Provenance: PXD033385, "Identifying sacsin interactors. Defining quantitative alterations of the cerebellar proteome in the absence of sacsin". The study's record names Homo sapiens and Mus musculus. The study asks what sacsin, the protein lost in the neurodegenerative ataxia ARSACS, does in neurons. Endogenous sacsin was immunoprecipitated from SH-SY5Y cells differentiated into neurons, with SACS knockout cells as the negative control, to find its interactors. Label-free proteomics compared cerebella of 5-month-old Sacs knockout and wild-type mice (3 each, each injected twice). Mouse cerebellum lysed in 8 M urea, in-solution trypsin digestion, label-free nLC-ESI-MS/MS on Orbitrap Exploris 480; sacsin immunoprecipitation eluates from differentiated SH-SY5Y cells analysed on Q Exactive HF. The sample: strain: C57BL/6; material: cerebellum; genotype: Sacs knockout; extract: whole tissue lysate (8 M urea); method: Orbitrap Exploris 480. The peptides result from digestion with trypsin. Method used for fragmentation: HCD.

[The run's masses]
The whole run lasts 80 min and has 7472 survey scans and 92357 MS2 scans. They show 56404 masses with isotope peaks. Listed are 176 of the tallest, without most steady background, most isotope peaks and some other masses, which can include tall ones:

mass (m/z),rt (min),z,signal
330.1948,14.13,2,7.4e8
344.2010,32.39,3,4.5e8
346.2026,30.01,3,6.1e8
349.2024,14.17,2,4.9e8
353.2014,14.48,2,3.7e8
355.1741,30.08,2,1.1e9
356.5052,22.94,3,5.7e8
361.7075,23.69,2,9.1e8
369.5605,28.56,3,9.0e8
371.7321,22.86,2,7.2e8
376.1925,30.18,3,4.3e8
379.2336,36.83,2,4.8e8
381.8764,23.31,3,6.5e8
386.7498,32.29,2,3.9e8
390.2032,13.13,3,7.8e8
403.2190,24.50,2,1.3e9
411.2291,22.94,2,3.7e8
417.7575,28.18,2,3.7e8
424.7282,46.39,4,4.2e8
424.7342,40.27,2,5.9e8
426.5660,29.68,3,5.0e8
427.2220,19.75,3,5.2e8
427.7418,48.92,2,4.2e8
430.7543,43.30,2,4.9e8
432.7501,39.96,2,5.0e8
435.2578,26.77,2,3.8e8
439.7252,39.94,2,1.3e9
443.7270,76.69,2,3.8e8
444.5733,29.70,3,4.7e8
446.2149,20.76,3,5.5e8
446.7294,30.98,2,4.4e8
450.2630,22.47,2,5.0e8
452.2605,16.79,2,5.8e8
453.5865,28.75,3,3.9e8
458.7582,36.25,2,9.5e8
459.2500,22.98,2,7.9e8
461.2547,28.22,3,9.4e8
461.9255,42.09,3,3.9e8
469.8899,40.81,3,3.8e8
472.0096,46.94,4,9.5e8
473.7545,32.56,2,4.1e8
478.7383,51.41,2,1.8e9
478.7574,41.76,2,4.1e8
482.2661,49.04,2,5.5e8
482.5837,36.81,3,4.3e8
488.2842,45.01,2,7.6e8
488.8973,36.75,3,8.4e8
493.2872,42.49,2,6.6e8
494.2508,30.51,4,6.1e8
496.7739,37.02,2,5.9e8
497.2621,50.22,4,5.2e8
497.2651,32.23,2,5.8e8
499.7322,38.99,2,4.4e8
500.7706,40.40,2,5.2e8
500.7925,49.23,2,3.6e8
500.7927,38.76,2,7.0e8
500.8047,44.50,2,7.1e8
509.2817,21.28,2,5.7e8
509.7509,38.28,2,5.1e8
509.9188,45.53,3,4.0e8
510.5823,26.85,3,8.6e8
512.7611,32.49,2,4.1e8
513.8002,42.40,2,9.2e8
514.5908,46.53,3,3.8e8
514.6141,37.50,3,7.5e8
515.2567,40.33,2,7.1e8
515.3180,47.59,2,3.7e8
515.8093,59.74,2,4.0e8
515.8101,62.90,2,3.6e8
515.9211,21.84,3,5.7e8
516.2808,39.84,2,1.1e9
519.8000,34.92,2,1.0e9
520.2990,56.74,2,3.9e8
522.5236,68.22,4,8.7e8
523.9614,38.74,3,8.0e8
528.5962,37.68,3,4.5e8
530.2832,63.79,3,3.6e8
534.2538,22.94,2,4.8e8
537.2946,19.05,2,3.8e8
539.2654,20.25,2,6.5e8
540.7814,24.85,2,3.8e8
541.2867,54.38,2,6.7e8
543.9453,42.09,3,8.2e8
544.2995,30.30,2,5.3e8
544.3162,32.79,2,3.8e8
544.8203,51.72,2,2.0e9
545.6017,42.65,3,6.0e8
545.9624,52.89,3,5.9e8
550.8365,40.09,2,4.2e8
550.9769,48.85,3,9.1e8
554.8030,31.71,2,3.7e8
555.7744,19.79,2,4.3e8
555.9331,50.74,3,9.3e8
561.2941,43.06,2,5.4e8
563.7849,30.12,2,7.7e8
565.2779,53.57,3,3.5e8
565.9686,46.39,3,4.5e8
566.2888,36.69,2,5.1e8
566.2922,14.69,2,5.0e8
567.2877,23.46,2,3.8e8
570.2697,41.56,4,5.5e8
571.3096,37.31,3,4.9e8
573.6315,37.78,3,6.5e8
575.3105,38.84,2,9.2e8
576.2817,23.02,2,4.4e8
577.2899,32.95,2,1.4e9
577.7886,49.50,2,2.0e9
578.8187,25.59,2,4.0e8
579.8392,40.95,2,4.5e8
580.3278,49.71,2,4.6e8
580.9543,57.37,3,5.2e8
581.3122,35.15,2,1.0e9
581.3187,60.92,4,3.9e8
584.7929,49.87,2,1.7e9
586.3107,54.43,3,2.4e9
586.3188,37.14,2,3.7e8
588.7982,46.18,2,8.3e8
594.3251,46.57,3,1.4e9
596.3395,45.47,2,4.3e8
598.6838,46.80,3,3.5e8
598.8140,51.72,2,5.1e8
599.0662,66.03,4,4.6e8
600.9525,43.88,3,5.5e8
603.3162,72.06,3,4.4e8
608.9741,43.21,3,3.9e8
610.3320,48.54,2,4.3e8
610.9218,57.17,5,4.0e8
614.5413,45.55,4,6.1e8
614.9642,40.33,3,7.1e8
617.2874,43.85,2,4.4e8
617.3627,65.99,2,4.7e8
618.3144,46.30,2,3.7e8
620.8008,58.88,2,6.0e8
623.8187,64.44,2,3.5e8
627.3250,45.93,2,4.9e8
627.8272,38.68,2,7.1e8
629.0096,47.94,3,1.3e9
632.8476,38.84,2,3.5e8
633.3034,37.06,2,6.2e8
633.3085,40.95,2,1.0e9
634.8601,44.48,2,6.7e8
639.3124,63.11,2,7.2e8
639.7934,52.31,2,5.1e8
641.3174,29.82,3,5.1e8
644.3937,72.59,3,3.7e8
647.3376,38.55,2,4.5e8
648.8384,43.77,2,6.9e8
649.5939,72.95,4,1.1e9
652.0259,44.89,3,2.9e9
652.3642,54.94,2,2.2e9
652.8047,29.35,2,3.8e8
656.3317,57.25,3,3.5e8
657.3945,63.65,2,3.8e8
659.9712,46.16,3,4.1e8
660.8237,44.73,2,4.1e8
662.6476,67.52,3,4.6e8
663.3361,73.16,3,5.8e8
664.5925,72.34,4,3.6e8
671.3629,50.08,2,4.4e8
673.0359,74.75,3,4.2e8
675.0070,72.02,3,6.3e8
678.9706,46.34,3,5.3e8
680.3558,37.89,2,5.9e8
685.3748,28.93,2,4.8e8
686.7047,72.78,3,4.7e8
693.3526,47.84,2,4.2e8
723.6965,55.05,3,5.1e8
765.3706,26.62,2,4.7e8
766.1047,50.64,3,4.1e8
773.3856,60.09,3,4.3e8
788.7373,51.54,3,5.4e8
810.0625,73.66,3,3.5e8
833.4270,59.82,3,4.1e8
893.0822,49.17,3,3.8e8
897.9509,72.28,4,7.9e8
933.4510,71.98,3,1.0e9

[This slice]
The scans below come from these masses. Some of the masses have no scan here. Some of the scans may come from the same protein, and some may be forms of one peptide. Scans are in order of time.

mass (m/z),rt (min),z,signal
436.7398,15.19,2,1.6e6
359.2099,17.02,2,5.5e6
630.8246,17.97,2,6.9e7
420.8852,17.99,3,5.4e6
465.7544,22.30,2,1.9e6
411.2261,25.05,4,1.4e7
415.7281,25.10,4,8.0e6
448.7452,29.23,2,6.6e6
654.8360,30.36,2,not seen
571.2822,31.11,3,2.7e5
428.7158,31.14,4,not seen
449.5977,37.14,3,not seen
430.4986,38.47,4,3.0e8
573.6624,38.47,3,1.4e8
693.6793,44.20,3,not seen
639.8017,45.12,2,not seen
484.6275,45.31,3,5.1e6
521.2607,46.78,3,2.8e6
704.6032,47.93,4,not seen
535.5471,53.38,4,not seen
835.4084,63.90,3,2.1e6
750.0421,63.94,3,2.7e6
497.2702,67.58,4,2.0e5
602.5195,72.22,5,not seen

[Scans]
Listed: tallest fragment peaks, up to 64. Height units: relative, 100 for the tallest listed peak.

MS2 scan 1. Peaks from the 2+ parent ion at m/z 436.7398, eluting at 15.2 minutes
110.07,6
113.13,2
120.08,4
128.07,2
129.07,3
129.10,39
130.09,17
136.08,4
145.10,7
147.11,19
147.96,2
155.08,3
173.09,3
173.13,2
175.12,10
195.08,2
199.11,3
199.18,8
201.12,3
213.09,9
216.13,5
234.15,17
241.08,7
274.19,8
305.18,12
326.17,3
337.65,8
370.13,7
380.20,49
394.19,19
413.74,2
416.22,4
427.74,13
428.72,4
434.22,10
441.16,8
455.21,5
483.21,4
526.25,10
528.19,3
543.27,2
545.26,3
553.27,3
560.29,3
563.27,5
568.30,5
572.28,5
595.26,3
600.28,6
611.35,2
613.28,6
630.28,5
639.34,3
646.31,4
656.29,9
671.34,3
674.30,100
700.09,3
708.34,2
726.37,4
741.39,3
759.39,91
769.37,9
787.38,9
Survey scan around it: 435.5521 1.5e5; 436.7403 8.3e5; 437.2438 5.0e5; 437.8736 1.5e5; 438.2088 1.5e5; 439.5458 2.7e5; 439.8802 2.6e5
Proposed sequence: LIT[Dehydrated]EEASK (probable, 85%); or something else (outside chance, 15%)
Source protein: Isocitrate dehydrogenase [NAD] subunit alpha, mitochondrial (Idh3a, Q9D6R2)
Fragment annotation: 129.10 y1-H2O | 130.09 y1-NH3 | 147.11 y1 | 195.08 T[Dehydrated]E-H2O internal | 199.18 a2 | 213.09 T[Dehydrated]E internal | 216.13 y2-H2O | 234.15 y2 | 305.18 y3 | 326.17 IT[Dehydrated]E internal | 380.20 y7++ | 416.22 y4-H2O | 434.22 y4 | 455.21 IT[Dehydrated]EE internal | 545.26 y5-H2O | 563.27 y5 | 568.30 b5 | 639.34 b6 | 646.31 y6 | 726.37 b7 | 759.39 y7

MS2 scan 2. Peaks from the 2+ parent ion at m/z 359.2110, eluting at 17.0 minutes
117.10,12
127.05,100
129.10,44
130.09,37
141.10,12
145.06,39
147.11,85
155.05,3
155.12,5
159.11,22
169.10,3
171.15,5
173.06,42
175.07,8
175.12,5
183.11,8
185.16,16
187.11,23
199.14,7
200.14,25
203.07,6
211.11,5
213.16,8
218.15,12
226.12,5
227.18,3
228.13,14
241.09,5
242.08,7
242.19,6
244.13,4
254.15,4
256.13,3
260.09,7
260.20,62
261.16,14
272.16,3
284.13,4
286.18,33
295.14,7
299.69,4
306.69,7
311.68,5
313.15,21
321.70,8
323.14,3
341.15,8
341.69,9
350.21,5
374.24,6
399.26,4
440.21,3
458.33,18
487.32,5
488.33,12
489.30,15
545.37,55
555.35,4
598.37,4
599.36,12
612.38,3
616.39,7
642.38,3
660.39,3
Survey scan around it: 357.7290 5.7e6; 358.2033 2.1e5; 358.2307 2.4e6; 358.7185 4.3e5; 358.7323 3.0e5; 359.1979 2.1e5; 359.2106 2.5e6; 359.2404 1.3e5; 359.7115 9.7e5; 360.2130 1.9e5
Proposed sequence: GDSVVLK (probable, 95%)
Source protein: Immunoglobulin superfamily member 8 (Igsf8, Q8R366) (or a close relative)
Fragment annotation: 129.10 y1-H2O | 130.09 y1-NH3 | 145.06 a2 | 147.11 y1 | 155.05 b2-H2O | 159.11 SV-CO internal | 169.10 SV-H2O internal | 171.15 VV-CO internal | 173.06 b2 | 175.07 DS-CO internal | 185.16 VL-CO internal | 187.11 SV internal | 199.14 VV internal | 203.07 DS internal | 213.16 VL internal | 242.08 b3-H2O | 242.19 y2-H2O | 260.09 b3 | 260.20 y2 | 286.18 SVV internal | 321.70 y6-H2O++ | 341.15 b4-H2O | 350.21 precursor-H2O++ | 399.26 SVVL internal | 440.21 b5-H2O | 458.33 y4 | 545.37 y5 | 642.38 y6-H2O | 660.39 y6

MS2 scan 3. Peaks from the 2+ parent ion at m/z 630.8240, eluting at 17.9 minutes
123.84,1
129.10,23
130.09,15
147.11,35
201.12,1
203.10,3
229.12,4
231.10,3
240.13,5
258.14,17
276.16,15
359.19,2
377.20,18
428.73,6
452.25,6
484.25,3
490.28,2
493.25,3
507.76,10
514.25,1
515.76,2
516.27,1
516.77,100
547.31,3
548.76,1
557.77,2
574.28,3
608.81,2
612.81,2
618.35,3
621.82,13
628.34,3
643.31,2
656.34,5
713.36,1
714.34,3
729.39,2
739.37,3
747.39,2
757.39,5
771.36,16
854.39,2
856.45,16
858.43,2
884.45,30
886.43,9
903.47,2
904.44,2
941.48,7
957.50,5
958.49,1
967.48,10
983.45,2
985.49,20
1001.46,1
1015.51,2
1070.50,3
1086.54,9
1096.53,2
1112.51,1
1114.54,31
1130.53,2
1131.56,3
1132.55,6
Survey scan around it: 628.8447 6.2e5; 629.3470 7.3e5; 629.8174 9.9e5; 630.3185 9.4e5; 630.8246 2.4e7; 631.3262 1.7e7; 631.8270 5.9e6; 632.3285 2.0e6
Proposed sequence: LDEREAGITEK (secure, 99%)
Source protein: Triosephosphate isomerase (Tpi1, P17751)
Fragment annotation: 129.10 y1-H2O | 130.09 y1-NH3 | 147.11 y1 | 201.12 a2 | 203.10 TE-CO internal | 229.12 b2 | 231.10 TE internal | 258.14 y2-H2O | 276.16 y2 | 359.19 y3-H2O | 377.20 y3 | 452.25 y8++ | 484.25 b9-H2O++ | 490.28 y4 | 493.25 b9++ | 507.76 y9-H2O++ | 516.77 y9++ | 547.31 y5 | 548.76 b10-H2O++ | 557.77 b10++ | 574.28 y10++ | 618.35 y6 | 621.82 precursor-H2O++ | 643.31 b5 | 714.34 b6 | 747.39 y7 | 771.36 b7 | 856.45 a8 | 884.45 b8 | 957.50 a9 | 967.48 b9-H2O | 985.49 b9 | 1015.51 y9-NH3 | 1086.54 a10 | 1096.53 b10-H2O | 1114.54 b10 | 1130.53 y10-NH3

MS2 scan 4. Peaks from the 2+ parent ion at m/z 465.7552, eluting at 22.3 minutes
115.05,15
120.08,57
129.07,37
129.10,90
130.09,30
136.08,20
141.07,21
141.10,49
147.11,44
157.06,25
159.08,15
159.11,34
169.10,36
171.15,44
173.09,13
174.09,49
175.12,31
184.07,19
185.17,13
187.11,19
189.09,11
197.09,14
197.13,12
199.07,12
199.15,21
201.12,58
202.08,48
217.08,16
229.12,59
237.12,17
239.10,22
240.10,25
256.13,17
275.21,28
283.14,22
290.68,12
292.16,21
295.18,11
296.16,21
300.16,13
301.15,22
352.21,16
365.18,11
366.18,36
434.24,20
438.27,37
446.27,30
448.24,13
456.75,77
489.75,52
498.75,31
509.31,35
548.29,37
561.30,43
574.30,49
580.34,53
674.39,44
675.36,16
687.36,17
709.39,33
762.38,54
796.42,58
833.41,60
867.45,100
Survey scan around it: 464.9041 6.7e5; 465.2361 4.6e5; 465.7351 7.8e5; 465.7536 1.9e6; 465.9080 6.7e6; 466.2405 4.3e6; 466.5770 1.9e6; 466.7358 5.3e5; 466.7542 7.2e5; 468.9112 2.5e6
Proposed sequence: QQLDSALR (probable, 90%)
Source protein: Dystonin (Dst, Q91ZU6)
Fragment annotation: 175.12 y1 | 240.10 b2-NH3 | 446.27 y4 | 456.75 precursor-H2O++ | 561.30 y5 | 674.39 y6

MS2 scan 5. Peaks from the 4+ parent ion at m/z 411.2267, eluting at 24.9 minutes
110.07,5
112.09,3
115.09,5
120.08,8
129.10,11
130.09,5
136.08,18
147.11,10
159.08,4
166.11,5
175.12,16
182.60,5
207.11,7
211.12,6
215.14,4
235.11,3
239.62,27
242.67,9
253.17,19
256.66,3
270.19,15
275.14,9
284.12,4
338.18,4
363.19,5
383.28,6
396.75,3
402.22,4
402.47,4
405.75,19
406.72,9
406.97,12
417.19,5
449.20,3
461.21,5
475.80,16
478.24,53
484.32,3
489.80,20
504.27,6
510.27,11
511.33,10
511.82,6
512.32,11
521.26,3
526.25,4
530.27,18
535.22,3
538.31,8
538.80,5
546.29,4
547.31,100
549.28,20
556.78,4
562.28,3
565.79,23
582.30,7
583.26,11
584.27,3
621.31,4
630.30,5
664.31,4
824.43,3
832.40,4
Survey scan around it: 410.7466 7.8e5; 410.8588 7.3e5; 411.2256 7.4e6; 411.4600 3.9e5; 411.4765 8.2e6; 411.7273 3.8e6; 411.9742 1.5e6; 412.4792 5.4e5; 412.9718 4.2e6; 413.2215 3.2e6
Proposed sequence: LRLEAARPADAGT[Dehydrated]YR (probable, 90%)
Source protein: Immunoglobulin superfamily member 8 (Igsf8, Q8R366)
Fragment annotation: 112.09 imm(R-NH3) | 136.08 imm(Y) | 175.12 y1 | 211.12 y3++ | 239.62 y4++ | 253.17 b2-NH3 | 256.66 b4++ | 270.19 b2 | 275.14 y5++ | 284.12 PAD internal | 338.18 y2 | 383.28 b3 | 396.75 b7-H2O++ | 405.75 b7++ | 406.72 precursor-H2O++++ | 406.97 precursor-NH3++++ | 461.21 y4-NH3 | 478.24 y4 | 484.32 a4 | 489.80 b9++ | 510.27 y14+++ | 512.32 b4 | 521.26 y10-H2O++ | 530.27 y10++ | 538.31 b10-H2O++ | 538.80 b10-NH3++ | 547.31 b10++ | 549.28 y5 | 556.78 y11-H2O++ | 565.79 y11++ | 621.31 y12-H2O++ | 664.31 y6 | 832.40 y8

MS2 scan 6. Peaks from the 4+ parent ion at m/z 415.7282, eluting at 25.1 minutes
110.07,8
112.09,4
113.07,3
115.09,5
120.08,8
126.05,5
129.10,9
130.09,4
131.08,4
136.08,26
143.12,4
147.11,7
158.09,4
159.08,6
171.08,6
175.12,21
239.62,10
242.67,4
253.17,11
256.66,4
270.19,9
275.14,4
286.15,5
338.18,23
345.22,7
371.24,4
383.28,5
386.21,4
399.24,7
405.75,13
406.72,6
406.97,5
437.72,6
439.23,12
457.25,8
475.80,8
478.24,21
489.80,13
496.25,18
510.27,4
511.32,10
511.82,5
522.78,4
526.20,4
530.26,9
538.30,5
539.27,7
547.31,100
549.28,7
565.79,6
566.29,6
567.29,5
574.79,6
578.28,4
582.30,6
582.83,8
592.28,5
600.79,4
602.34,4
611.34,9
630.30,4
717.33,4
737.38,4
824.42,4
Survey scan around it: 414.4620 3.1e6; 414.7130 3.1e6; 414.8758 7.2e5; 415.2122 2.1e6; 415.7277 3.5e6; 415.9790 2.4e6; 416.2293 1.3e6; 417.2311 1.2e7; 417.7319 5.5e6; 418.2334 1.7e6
Relative to scan 5, this peptide measures about 18.01 Da heavier. Recurring here: scan 5's b2, b3, b4++, b7++, b9++, b10++, y1 and y2. Moved by the same mass, divided by the ion's charge: that scan's y4 to 496.25, y5 to 567.29, y11++ to 574.79.
Proposed sequence: LRLEAARPADAGTYR (secure, 99%)
Source protein: Immunoglobulin superfamily member 8 (Igsf8, Q8R366)
Fragment annotation: 112.09 imm(R-NH3) | 131.08 GT-CO internal | 136.08 imm(Y) | 158.09 y1-NH3 | 159.08 GT internal | 175.12 y1 | 239.62 y4-H2O++ | 253.17 b2-NH3 | 256.66 b4++ | 270.19 b2 | 275.14 y5-H2O++ | 338.18 y2 | 383.28 b3 | 399.24 RLE internal | 405.75 b7++ | 439.23 y3 | 478.24 y4-H2O | 489.80 b9++ | 496.25 y4 | 538.30 b10-H2O++ | 547.31 b10++ | 549.28 y5-H2O | 565.79 y11-H2O++ | 566.29 y11-H2O++ iso1 | 567.29 y5 | 574.79 y11++ | 582.83 b11++ | 602.34 b12-H2O++ | 611.34 b12++

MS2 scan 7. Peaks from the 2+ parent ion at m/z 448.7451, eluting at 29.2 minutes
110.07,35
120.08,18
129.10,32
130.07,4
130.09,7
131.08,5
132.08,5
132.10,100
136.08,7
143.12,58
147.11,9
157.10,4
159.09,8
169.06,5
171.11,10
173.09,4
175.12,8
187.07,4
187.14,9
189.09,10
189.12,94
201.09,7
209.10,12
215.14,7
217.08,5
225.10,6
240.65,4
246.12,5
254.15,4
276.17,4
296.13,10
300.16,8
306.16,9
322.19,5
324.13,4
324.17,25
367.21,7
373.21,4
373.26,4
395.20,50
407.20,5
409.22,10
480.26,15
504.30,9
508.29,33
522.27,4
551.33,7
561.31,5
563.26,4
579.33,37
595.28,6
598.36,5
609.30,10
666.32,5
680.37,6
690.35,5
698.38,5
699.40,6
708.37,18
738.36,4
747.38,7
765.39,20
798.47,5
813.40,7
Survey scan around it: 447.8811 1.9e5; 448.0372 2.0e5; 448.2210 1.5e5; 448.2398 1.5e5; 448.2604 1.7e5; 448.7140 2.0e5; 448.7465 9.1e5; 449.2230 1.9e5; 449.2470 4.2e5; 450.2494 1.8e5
Proposed sequence: VSHALAEGL (secure, 99%)
Source protein: Triosephosphate isomerase (Tpi1, P17751)
Fragment annotation: 110.07 imm(H) | 132.10 y1 | 169.06 EG-H2O internal | 171.11 y2-H2O | 173.09 AE-CO internal | 187.07 EG internal | 189.12 y2 | 201.09 AE internal | 209.10 HA internal | 225.10 SH internal | 296.13 SHA internal | 300.16 y3-H2O | 306.16 b3-H2O | 322.19 HAL internal | 324.17 b3 | 367.21 a4 | 395.20 b4 | 409.22 SHAL internal | 508.29 b5 | 551.33 a6 | 561.31 b6-H2O | 579.33 b6 | 680.37 a7 | 690.35 b7-H2O | 708.37 b7 | 747.38 b8-H2O | 765.39 b8

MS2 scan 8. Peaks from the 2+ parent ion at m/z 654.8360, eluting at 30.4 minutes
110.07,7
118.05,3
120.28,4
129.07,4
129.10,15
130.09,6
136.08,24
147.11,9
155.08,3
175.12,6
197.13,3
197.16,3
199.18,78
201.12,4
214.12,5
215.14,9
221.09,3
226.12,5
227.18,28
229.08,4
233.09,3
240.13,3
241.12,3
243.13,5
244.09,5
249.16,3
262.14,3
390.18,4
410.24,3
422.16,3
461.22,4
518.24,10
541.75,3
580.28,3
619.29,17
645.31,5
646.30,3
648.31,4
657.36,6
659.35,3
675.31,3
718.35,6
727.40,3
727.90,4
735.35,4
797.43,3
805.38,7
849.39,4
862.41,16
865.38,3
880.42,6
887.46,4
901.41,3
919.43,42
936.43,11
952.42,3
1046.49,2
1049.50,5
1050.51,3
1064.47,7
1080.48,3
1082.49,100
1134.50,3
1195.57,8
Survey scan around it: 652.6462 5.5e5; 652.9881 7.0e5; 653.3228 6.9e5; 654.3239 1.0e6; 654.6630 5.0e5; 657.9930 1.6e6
Proposed sequence: IIYGGSVTGAT[Dehydrated]C[Carbamidomethyl]K (probable, 90%)
Source protein: Triosephosphate isomerase (Tpi1, P17751)
Fragment annotation: 129.07 GA internal | 129.10 y1-H2O | 130.09 y1-NH3 | 136.08 imm(Y) | 147.11 y1 | 155.08 AT[Dehydrated] internal | 199.18 a2 | 201.12 VT internal | 221.09 YG internal | 227.18 b2 | 390.18 y3 | 461.22 y4 | 518.24 y5 | 541.75 y11++ | 619.29 y6 | 718.35 y7 | 805.38 y8 | 862.41 y9 | 919.43 y10 | 1064.47 y11-H2O | 1082.49 y11 | 1195.57 y12

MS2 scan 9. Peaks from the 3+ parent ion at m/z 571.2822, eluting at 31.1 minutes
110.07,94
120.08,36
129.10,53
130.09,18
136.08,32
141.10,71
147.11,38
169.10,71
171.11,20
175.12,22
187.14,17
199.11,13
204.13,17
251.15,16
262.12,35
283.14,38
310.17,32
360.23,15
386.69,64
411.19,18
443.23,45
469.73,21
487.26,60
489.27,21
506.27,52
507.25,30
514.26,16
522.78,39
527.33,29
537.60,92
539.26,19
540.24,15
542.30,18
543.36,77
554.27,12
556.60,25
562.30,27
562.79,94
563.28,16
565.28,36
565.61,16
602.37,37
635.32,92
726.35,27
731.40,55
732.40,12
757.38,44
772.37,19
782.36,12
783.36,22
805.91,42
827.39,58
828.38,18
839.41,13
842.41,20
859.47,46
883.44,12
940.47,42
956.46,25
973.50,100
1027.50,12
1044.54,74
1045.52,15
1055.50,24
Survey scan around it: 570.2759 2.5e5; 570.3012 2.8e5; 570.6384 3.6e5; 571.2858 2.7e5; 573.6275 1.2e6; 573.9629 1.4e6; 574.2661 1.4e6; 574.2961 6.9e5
Proposed sequence: TPLERDDLHESMLR (probable, 90%)
Source protein: Dystonin (Dst, Q91ZU6)
Fragment annotation: 110.07 imm(H) | 171.11 a2 | 175.12 y1 | 199.11 b2 | 386.69 y6++ | 443.23 y7++ | 506.27 y4 | 514.26 LERD internal | 537.60 y13+++ | 539.26 b9++ | 565.28 precursor-H2O+++ | 565.61 precursor-NH3+++ | 635.32 y5 | 757.38 y12++ | 772.37 y6 | 805.91 y13++ | 827.39 b7 | 940.47 b8

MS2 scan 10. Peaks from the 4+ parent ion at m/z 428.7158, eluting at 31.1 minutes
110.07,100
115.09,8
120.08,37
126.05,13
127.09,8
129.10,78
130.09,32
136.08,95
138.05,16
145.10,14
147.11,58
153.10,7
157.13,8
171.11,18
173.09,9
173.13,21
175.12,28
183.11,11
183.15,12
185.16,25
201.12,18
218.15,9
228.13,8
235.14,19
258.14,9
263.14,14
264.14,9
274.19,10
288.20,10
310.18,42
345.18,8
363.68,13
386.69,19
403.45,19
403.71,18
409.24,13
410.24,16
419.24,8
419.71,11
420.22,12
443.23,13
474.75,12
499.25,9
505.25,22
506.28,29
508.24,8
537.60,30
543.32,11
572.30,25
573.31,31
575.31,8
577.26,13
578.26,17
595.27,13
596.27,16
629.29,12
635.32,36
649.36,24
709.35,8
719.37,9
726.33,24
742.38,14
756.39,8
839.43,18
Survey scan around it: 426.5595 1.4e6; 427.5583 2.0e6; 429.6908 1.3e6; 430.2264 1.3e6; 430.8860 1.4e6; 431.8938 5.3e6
The same neutral mass as scan 9, at another charge and at about the same time. The peaks in common include scan 9's y1, y4, y5, y6++, y7++ and y13+++.
Proposed sequence: TPLERDDLHESMLR (secure, 99%)
Source protein: Dystonin (Dst, Q91ZU6)
Fragment annotation: 110.07 imm(H) | 171.11 a2 | 175.12 y1 | 288.20 y2 | 386.69 y6++ | 403.45 y13++++ | 403.71 y13++++ iso1 | 419.24 y3 | 443.23 y7++ | 505.25 y12+++ | 506.28 y4 | 537.60 y13+++ | 595.27 b10-NH3++ | 635.32 y5

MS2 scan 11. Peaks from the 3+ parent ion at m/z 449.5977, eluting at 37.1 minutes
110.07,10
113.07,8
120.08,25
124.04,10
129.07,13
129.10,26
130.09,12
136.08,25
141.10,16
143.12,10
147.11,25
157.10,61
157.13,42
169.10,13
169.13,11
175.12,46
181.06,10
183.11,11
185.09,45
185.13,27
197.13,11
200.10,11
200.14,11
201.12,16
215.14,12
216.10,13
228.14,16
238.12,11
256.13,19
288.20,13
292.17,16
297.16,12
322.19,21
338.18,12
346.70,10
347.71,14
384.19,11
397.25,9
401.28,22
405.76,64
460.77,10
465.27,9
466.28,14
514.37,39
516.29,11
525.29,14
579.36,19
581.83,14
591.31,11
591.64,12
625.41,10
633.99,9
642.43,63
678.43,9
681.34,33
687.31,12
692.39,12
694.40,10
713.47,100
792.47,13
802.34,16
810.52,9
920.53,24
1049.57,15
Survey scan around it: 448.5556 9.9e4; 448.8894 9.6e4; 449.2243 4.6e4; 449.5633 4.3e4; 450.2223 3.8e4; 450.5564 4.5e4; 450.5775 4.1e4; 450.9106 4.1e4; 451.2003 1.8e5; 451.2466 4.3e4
Proposed sequence: IALEGANVIYKR (secure, 99%)
Source protein: TATA box-binding protein-like 1 (Tbpl1, P62340)
Fragment annotation: 136.08 imm(Y) | 157.13 a2 | 175.12 y1 | 185.13 b2 | 460.77 y8++ | 466.28 y3 | 516.29 y9-H2O++ | 525.29 y9++ | 579.36 y4 | 581.83 y10++ | 678.43 y5 | 792.47 y6 | 920.53 y8 | 1049.57 y9

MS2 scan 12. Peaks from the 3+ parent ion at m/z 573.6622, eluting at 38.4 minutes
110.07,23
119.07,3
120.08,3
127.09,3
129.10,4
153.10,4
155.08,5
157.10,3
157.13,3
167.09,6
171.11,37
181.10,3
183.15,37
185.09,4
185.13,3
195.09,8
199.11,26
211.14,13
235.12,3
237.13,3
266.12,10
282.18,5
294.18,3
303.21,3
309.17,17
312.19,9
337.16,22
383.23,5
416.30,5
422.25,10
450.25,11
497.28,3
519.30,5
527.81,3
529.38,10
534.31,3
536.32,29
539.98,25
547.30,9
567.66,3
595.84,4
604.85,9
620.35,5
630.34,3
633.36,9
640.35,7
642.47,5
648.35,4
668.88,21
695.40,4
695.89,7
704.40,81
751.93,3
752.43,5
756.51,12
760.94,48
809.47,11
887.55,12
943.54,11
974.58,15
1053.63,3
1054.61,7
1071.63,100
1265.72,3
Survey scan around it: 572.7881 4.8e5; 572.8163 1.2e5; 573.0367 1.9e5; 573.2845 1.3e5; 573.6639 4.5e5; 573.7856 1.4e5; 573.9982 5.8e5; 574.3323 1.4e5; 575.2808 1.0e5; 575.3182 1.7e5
Proposed sequence: TPIAAGHPSMNLLLRK (secure, 99%)
Source protein: Isocitrate dehydrogenase [NAD] subunit alpha, mitochondrial (Idh3a, Q9D6R2)
Fragment annotation: 110.07 imm(H) | 129.10 y1-H2O | 157.10 PS-CO internal | 157.13 IA-CO internal | 167.09 GH-CO internal | 171.11 a2 | 181.10 b2-H2O | 183.15 PI-CO internal | 185.09 PS internal | 185.13 IA internal | 195.09 GH internal | 199.11 b2 | 211.14 PI internal | 235.12 HP internal | 266.12 AGH internal | 282.18 PIA internal | 294.18 b3-H2O | 303.21 y2 | 312.19 b3 | 337.16 AAGH internal | 383.23 b4 | 416.30 y3 | 527.81 y9-NH3++ | 529.38 y4 | 536.32 y9++ | 539.98 y15+++ | 547.30 PIAAGH internal | 567.66 precursor-H2O+++ | 595.84 y10-H2O++ | 604.85 y10++ | 620.35 a7 | 630.34 b7-H2O | 633.36 y11++ | 642.47 y5 | 648.35 b7 | 668.88 y12++ | 695.89 y13-NH3++ | 704.40 y13++ | 751.93 y14-H2O++ | 752.43 y14-NH3++ | 756.51 y6 | 760.94 y14++ | 809.47 y15++ | 887.55 y7 | 974.58 y8 | 1053.63 y9-H2O | 1054.61 y9-NH3 | 1071.63 y9 | 1265.72 y11

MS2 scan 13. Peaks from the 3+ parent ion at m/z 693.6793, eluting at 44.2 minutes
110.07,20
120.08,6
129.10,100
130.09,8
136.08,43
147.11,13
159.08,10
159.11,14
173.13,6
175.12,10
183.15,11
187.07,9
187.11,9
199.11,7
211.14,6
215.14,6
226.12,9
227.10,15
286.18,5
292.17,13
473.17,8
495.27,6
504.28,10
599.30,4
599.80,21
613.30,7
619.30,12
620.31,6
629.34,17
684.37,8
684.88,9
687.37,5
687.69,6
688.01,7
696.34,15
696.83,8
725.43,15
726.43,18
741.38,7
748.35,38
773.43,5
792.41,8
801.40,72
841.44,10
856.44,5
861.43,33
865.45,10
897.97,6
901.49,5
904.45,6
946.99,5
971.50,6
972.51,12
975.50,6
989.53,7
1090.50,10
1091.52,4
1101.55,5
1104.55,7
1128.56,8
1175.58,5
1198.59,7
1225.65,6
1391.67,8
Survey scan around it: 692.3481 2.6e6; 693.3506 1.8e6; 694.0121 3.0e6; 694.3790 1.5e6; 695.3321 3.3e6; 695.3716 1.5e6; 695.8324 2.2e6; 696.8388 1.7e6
Proposed sequence: DAYKPITDADKIEDEVTR (secure, 99%)
Source protein: Dystonin (Dst, Q91ZU6)
Fragment annotation: 136.08 imm(Y) | 159.08 a2 | 175.12 y1 | 183.15 PI-CO internal | 187.07 b2 | 211.14 PI internal | 215.14 IT internal | 292.17 YK internal | 495.27 y8++ | 504.28 y4 | 619.30 y5 | 688.01 precursor-NH3+++ | 696.34 y12++ | 748.35 y6 | 792.41 y14-H2O++ | 801.40 y14++ | 856.44 y15-H2O++ | 861.43 y7 | 865.45 y15++ | 904.45 b8 | 946.99 y16++ | 972.51 y8-NH3 | 989.53 y8 | 1090.50 b10 | 1104.55 y9 | 1175.58 y10 | 1391.67 y12

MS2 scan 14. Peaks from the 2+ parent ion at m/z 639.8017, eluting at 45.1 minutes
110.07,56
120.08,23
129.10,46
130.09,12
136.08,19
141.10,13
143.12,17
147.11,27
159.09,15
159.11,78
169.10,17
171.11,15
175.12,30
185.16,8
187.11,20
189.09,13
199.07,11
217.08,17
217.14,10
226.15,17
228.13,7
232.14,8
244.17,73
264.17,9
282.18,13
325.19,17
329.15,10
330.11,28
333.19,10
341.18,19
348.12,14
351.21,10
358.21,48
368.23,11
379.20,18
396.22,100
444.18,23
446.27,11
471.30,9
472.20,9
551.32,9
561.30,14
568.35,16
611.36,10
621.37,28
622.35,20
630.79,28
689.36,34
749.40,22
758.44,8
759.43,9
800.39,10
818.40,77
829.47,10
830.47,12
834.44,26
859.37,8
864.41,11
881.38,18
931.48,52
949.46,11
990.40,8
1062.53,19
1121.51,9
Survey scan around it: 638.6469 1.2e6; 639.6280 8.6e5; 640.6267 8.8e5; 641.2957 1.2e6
Proposed sequence: DTMLEQDITGR (secure, 99%)
Source protein: Dystonin (Dst, Q91ZU6)
Fragment annotation: 175.12 y1 | 189.09 a2 | 199.07 b2-H2O | 217.08 b2 | 232.14 y2 | 330.11 b3-H2O | 333.19 y3 | 348.12 b3 | 446.27 y4 | 561.30 y5 | 630.79 precursor-H2O++ | 689.36 y6 | 800.39 y7-H2O | 818.40 y7 | 931.48 y8 | 1062.53 y9

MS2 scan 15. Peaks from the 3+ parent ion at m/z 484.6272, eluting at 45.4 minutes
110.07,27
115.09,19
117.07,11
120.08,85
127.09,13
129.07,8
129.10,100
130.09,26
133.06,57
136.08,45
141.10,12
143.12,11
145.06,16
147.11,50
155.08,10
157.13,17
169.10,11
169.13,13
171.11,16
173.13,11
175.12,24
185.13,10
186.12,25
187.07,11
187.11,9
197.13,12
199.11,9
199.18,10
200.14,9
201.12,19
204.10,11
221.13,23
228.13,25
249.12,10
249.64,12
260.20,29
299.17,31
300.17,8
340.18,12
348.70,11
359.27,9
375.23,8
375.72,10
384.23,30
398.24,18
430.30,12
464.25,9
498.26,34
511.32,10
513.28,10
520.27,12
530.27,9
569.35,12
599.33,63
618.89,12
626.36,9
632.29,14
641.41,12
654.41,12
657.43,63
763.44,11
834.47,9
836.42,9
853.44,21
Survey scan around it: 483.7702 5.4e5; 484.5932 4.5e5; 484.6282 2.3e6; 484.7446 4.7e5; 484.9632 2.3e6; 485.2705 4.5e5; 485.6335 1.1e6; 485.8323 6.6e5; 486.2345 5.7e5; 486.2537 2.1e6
Proposed sequence: GSALRNPVNLAVLK (secure, 99%)
Source protein: Glutamate receptor 1 (GRIA1, P42261, Homo sapiens)
Fragment annotation: 117.07 a2 | 129.10 y1-H2O | 130.09 y1-NH3 | 145.06 b2 | 147.11 y1 | 260.20 y2 | 299.17 NLA internal | 300.17 b6++ | 340.18 b7-NH3++ | 348.70 b7++ | 359.27 y3 | 398.24 VNLA internal | 430.30 y4 | 599.33 b6 | 618.89 y11++ | 654.41 y12++ | 657.43 y6

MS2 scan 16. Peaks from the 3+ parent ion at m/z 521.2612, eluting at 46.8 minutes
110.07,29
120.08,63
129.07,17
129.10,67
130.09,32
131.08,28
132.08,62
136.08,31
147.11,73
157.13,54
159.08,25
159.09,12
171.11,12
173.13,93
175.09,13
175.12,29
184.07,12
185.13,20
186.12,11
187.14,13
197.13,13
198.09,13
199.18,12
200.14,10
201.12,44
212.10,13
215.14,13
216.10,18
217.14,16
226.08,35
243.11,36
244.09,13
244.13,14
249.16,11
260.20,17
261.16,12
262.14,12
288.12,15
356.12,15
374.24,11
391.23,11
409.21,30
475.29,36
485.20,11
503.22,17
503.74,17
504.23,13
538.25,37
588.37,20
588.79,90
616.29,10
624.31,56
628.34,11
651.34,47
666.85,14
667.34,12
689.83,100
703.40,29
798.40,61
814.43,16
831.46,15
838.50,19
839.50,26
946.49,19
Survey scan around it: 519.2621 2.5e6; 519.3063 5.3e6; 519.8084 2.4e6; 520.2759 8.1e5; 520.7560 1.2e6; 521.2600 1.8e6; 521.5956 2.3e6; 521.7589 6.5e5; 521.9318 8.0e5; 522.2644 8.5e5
Proposed sequence: SAETNIDQDITNLK (secure, 99%)
Source protein: Dystonin (Dst, Q91ZU6)
Fragment annotation: 129.10 y1-H2O | 130.09 y1-NH3 | 131.08 a2 | 147.11 y1 | 159.08 b2 | 260.20 y2 | 288.12 b3 | 374.24 y3 | 475.29 y4 | 485.20 b5-H2O | 503.22 b5 | 588.37 y5 | 616.29 b6 | 703.40 y6 | 814.43 y7-NH3 | 831.46 y7 | 946.49 y8

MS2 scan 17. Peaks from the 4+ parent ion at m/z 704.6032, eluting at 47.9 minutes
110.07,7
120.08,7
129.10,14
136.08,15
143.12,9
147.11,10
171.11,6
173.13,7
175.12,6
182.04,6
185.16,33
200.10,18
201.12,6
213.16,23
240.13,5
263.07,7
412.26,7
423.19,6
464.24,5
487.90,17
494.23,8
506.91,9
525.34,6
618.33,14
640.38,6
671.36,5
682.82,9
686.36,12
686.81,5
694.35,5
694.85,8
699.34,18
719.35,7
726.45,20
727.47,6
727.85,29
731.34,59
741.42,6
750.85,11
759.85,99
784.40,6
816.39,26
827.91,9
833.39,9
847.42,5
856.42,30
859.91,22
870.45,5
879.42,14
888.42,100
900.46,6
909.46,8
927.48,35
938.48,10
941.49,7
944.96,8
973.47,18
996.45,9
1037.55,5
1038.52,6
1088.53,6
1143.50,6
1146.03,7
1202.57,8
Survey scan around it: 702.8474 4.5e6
Proposed sequence: LVAQLDTEGIGSLGPGYEDRHIAM[Oxidation]EK (secure, 99%)
Source protein: Immunoglobulin superfamily member 8 (Igsf8, Q8R366)
Fragment annotation: 110.07 imm(H) | 129.10 y1-H2O | 136.08 imm(Y) | 143.12 VA-CO internal | 147.11 y1 | 171.11 VA internal | 173.13 SL-CO internal | 185.16 a2 | 200.10 AQ internal | 201.12 SL internal | 213.16 b2 | 412.26 b4 | 423.19 y3 | 487.90 y12+++ | 494.23 y4 | 506.91 y13+++ | 525.34 b5 | 682.82 y11++ | 699.34 y12-CH4SO++ | 727.85 y13-CH4SO++ | 731.34 y12++ | 741.42 b7 | 750.85 y13-H2O++ | 759.85 y13++ | 816.39 y14++ | 827.91 y15-CH4SO++ | 847.42 b24+++ | 856.42 y16-CH4SO++ | 859.91 y15++ | 870.45 b8 | 879.42 y16-H2O++ | 888.42 y16++ | 900.46 y7 | 909.46 b9-H2O | 927.48 b9 | 944.96 y17++ | 973.47 y18++ | 1088.53 y20++ | 1146.03 y21++ | 1202.57 y22++

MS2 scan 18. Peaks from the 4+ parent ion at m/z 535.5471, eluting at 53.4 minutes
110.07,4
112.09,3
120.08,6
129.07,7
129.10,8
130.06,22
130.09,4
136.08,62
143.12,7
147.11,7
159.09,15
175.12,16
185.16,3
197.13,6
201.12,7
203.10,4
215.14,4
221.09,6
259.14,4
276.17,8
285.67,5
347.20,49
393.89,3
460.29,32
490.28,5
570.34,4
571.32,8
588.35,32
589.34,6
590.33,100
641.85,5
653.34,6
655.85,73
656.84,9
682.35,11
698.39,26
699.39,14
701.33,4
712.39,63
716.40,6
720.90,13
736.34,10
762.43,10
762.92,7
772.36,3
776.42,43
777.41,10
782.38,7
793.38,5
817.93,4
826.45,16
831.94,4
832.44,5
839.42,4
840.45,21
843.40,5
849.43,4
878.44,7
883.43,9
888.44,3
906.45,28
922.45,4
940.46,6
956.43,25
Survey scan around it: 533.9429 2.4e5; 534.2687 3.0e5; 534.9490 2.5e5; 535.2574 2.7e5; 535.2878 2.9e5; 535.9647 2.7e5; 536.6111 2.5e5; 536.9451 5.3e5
Proposed sequence: ALRPEVERLDMLQQIATR (probable, 90%)
Source protein: Dystonin (Dst, Q91ZU6)
Fragment annotation: 112.09 imm(R-NH3) | 175.12 y1 | 259.14 y2-NH3 | 276.17 y2 | 285.67 y5-H2O++ | 347.20 y3 | 393.89 b10+++ | 460.29 y4 | 570.34 y5-H2O | 571.32 y5-NH3 | 588.35 y5 | 590.33 b10++ | 655.85 b11++ | 698.39 y6-H2O | 712.39 b12++ | 716.40 y6 | 776.42 b13++ | 831.94 b14-NH3++ | 832.44 b14-NH3++ iso1 | 840.45 b14++

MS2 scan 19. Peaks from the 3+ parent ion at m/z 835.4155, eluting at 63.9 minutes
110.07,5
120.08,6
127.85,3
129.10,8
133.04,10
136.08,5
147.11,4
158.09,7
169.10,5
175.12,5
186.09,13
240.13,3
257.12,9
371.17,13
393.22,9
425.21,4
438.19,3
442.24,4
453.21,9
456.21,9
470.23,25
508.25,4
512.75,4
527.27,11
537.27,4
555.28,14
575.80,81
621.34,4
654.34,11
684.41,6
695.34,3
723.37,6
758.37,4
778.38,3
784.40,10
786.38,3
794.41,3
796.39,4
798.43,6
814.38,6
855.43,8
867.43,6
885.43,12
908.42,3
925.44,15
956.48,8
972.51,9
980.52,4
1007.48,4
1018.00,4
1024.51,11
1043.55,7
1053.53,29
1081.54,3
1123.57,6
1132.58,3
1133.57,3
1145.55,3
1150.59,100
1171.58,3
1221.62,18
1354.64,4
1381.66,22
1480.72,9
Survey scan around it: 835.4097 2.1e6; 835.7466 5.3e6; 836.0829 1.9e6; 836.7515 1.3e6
Proposed sequence: NAANVPAGTEVVC[Carbamidomethyl]APPTAYIDFAR (secure, 99%)
Source protein: Triosephosphate isomerase (Tpi1, P17751)
Fragment annotation: 120.08 imm(F) | 133.04 imm(C(cam)) | 136.08 imm(Y) | 158.09 a2 | 169.10 PA internal | 175.12 y1 | 186.09 b2 | 257.12 b3 | 371.17 b4 | 393.22 y3 | 442.24 a5 | 453.21 b5-NH3 | 456.21 PAGTE internal | 470.23 b5 | 508.25 y4 | 527.27 y9++ | 555.28 PAGTEV internal | 575.80 y10++ | 621.34 y5 | 695.34 b8 | 778.38 b9-H2O | 784.40 y6 | 855.43 y7 | 925.44 b10 | 956.48 y8 | 1007.48 b11-NH3 | 1018.00 y19++ | 1024.51 b11 | 1053.53 y9 | 1123.57 b12 | 1132.58 y10-H2O | 1133.57 y10-NH3 | 1150.59 y10 | 1221.62 y11 | 1354.64 b14 | 1381.66 y12 | 1480.72 y13

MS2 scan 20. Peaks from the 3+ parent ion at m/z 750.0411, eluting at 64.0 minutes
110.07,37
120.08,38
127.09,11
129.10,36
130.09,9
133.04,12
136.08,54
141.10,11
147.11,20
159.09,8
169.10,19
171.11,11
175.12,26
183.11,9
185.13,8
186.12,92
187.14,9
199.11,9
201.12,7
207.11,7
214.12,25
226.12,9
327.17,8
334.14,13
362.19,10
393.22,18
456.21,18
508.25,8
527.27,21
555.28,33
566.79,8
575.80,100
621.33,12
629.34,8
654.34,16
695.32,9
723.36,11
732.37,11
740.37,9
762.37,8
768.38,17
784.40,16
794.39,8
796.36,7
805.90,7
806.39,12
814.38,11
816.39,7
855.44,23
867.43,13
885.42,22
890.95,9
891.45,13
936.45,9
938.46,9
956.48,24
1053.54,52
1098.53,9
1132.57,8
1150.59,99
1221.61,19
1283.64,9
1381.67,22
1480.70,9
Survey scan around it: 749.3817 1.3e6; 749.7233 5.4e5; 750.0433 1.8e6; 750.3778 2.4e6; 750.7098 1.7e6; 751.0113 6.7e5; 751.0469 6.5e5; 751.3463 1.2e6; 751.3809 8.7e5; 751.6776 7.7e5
Compared with scan 19, the neutral mass is about 256.12 Da lighter. Recurring here: scan 19's y6, y7, y8, y9, y9++, y10, y10++ and y12. Moved by the same mass: scan 19's b5 to 214.12 (b2 here), b11 to 768.38 (b8 here), b14 to 1098.53 (b11 here).
Proposed sequence: NVPAGTEVVC[Carbamidomethyl]APPTAYIDFAR (secure, 99%)
Source protein: Triosephosphate isomerase (Tpi1, P17751)
Fragment annotation: 120.08 imm(F) | 133.04 imm(C(cam)) | 136.08 imm(Y) | 141.10 PA-CO internal | 169.10 PA internal | 171.11 PT-CO internal | 175.12 y1 | 186.12 a2 | 199.11 PT internal | 214.12 b2 | 226.12 PAG internal | 327.17 PAGT internal | 334.14 DFA internal | 393.22 y3 | 456.21 PAGTE internal | 508.25 y4 | 527.27 y9++ | 555.28 PAGTEV internal | 566.79 y10-H2O++ | 575.80 y10++ | 621.33 y5 | 768.38 b8 | 784.40 y6 | 855.44 y7 | 956.48 y8 | 1053.54 y9 | 1098.53 b11 | 1132.57 y10-H2O | 1150.59 y10 | 1381.67 y12

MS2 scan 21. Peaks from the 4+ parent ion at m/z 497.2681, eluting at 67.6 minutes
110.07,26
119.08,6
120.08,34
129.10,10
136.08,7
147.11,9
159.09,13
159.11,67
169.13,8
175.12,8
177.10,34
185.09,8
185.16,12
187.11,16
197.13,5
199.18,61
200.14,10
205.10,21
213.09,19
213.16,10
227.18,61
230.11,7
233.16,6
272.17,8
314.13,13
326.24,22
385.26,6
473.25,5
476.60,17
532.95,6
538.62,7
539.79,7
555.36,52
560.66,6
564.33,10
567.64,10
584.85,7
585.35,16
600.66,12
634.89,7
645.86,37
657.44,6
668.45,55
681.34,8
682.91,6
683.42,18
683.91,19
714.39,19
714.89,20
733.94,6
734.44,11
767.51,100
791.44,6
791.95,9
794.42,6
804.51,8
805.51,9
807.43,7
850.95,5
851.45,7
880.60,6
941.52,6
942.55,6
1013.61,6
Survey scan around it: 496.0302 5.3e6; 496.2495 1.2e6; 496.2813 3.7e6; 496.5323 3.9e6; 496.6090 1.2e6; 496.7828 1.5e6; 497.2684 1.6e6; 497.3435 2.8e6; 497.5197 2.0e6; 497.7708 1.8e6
Proposed sequence: SVVSWHYLVNEIDRIR (probable, 90%)
Source protein: Dystonin (Dst, Q91ZU6)
Fragment annotation: 110.07 imm(H) | 136.08 imm(Y) | 159.09 imm(W) | 159.11 a2 | 175.12 y1 | 187.11 b2 | 476.60 y11+++ | 538.62 y12+++ | 564.33 y9++ | 567.64 y13+++ | 600.66 y14+++ | 645.86 y10++ | 714.39 y11++ | 714.89 y11++ iso1 | 807.43 y12++ | 850.95 y13++

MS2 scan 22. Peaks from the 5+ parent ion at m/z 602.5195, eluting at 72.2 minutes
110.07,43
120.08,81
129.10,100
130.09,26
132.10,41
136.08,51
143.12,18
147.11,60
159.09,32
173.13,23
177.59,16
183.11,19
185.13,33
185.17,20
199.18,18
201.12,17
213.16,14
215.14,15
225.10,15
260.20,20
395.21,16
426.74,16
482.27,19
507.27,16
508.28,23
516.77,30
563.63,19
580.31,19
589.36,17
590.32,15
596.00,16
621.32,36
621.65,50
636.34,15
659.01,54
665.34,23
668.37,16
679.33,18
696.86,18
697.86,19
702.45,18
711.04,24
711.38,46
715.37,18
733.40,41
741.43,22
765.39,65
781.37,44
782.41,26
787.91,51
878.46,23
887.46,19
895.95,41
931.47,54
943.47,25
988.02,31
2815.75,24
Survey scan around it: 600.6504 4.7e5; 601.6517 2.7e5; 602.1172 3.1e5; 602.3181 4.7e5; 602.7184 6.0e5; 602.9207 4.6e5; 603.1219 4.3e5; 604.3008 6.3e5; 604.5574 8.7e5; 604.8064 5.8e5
Proposed sequence: VSHALAEGLGVIACIGEKLDEREAGITEK (probable, 90%)
Source protein: Triosephosphate isomerase (Tpi1, P17751)
Fragment annotation: 110.07 imm(H) | 129.10 y1-H2O | 130.09 y1-NH3 | 147.11 y1 | 516.77 y9++ | 621.32 y17+++ | 621.65 y17+++ iso1 | 659.01 y18+++ | 711.04 y20+++ | 711.38 y20+++ iso1 | 765.39 b8 | 787.91 y14++ | 895.95 y16++ | 931.47 y17++ | 988.02 y18++

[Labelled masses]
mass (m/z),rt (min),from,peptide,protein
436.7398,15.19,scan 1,LIT[Dehydrated]EEASK,Idh3a
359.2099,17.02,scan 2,GDSVVLK,Igsf8 (or a close relative)
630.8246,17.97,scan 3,LDEREAGITEK,Tpi1
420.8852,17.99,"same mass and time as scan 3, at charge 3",LDEREAGITEK,Tpi1
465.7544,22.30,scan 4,QQLDSALR,Dst
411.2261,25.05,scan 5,LRLEAARPADAGT[Dehydrated]YR,Igsf8
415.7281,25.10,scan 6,LRLEAARPADAGTYR,Igsf8
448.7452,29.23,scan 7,VSHALAEGL,Tpi1
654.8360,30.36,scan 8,IIYGGSVTGAT[Dehydrated]C[Carbamidomethyl]K,Tpi1
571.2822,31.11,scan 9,TPLERDDLHESMLR,Dst
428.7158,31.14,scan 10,TPLERDDLHESMLR,Dst
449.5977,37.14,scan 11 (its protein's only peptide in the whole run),IALEGANVIYKR,Tbpl1 (rests on one peptide)
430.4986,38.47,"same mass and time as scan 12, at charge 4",TPIAAGHPSMNLLLRK,Idh3a
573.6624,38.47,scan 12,TPIAAGHPSMNLLLRK,Idh3a
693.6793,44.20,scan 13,DAYKPITDADKIEDEVTR,Dst
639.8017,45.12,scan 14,DTMLEQDITGR,Dst
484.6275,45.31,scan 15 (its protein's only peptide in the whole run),GSALRNPVNLAVLK,GRIA1 (rests on one peptide)
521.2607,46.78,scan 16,SAETNIDQDITNLK,Dst
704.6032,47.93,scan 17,LVAQLDTEGIGSLGPGYEDRHIAM[Oxidation]EK,Igsf8
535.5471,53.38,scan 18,ALRPEVERLDMLQQIATR,Dst
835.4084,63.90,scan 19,NAANVPAGTEVVC[Carbamidomethyl]APPTAYIDFAR,Tpi1
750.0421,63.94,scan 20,NVPAGTEVVC[Carbamidomethyl]APPTAYIDFAR,Tpi1
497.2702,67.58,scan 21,SVVSWHYLVNEIDRIR,Dst
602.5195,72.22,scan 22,VSHALAEGLGVIACIGEKLDEREAGITEK,Tpi1

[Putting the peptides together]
- Scans 1 and 12: 2 peptides of Isocitrate dehydrogenase [NAD] subunit alpha, mitochondrial (Idh3a, Q9D6R2). These scans cover residues 101-116 and 170-177 of its 366 residues.
- Scans 2, 5, 6 and 17: 3 peptides of Immunoglobulin superfamily member 8 (Igsf8, Q8R366). These scans cover residues 105-111, 356-381 and 389-403 of its 611 residues. 1 of the peptides could also come from a close relative.
- Scans 3, 7, 8, 19, 20 and 22: 6 peptides of Triosephosphate isomerase (Tpi1, P17751). These scans cover residues 30-53, 114-142 and 207-219 of its 249 residues.
- Scans 4, 9, 10, 13, 14, 16, 18 and 21: 7 peptides of Dystonin (Dst, Q91ZU6). These scans cover residues 375-392, 974-989, 1091-1104, 4131-4141, 6301-6308, 6382-6395 and 7089-7106 of its 7393 residues.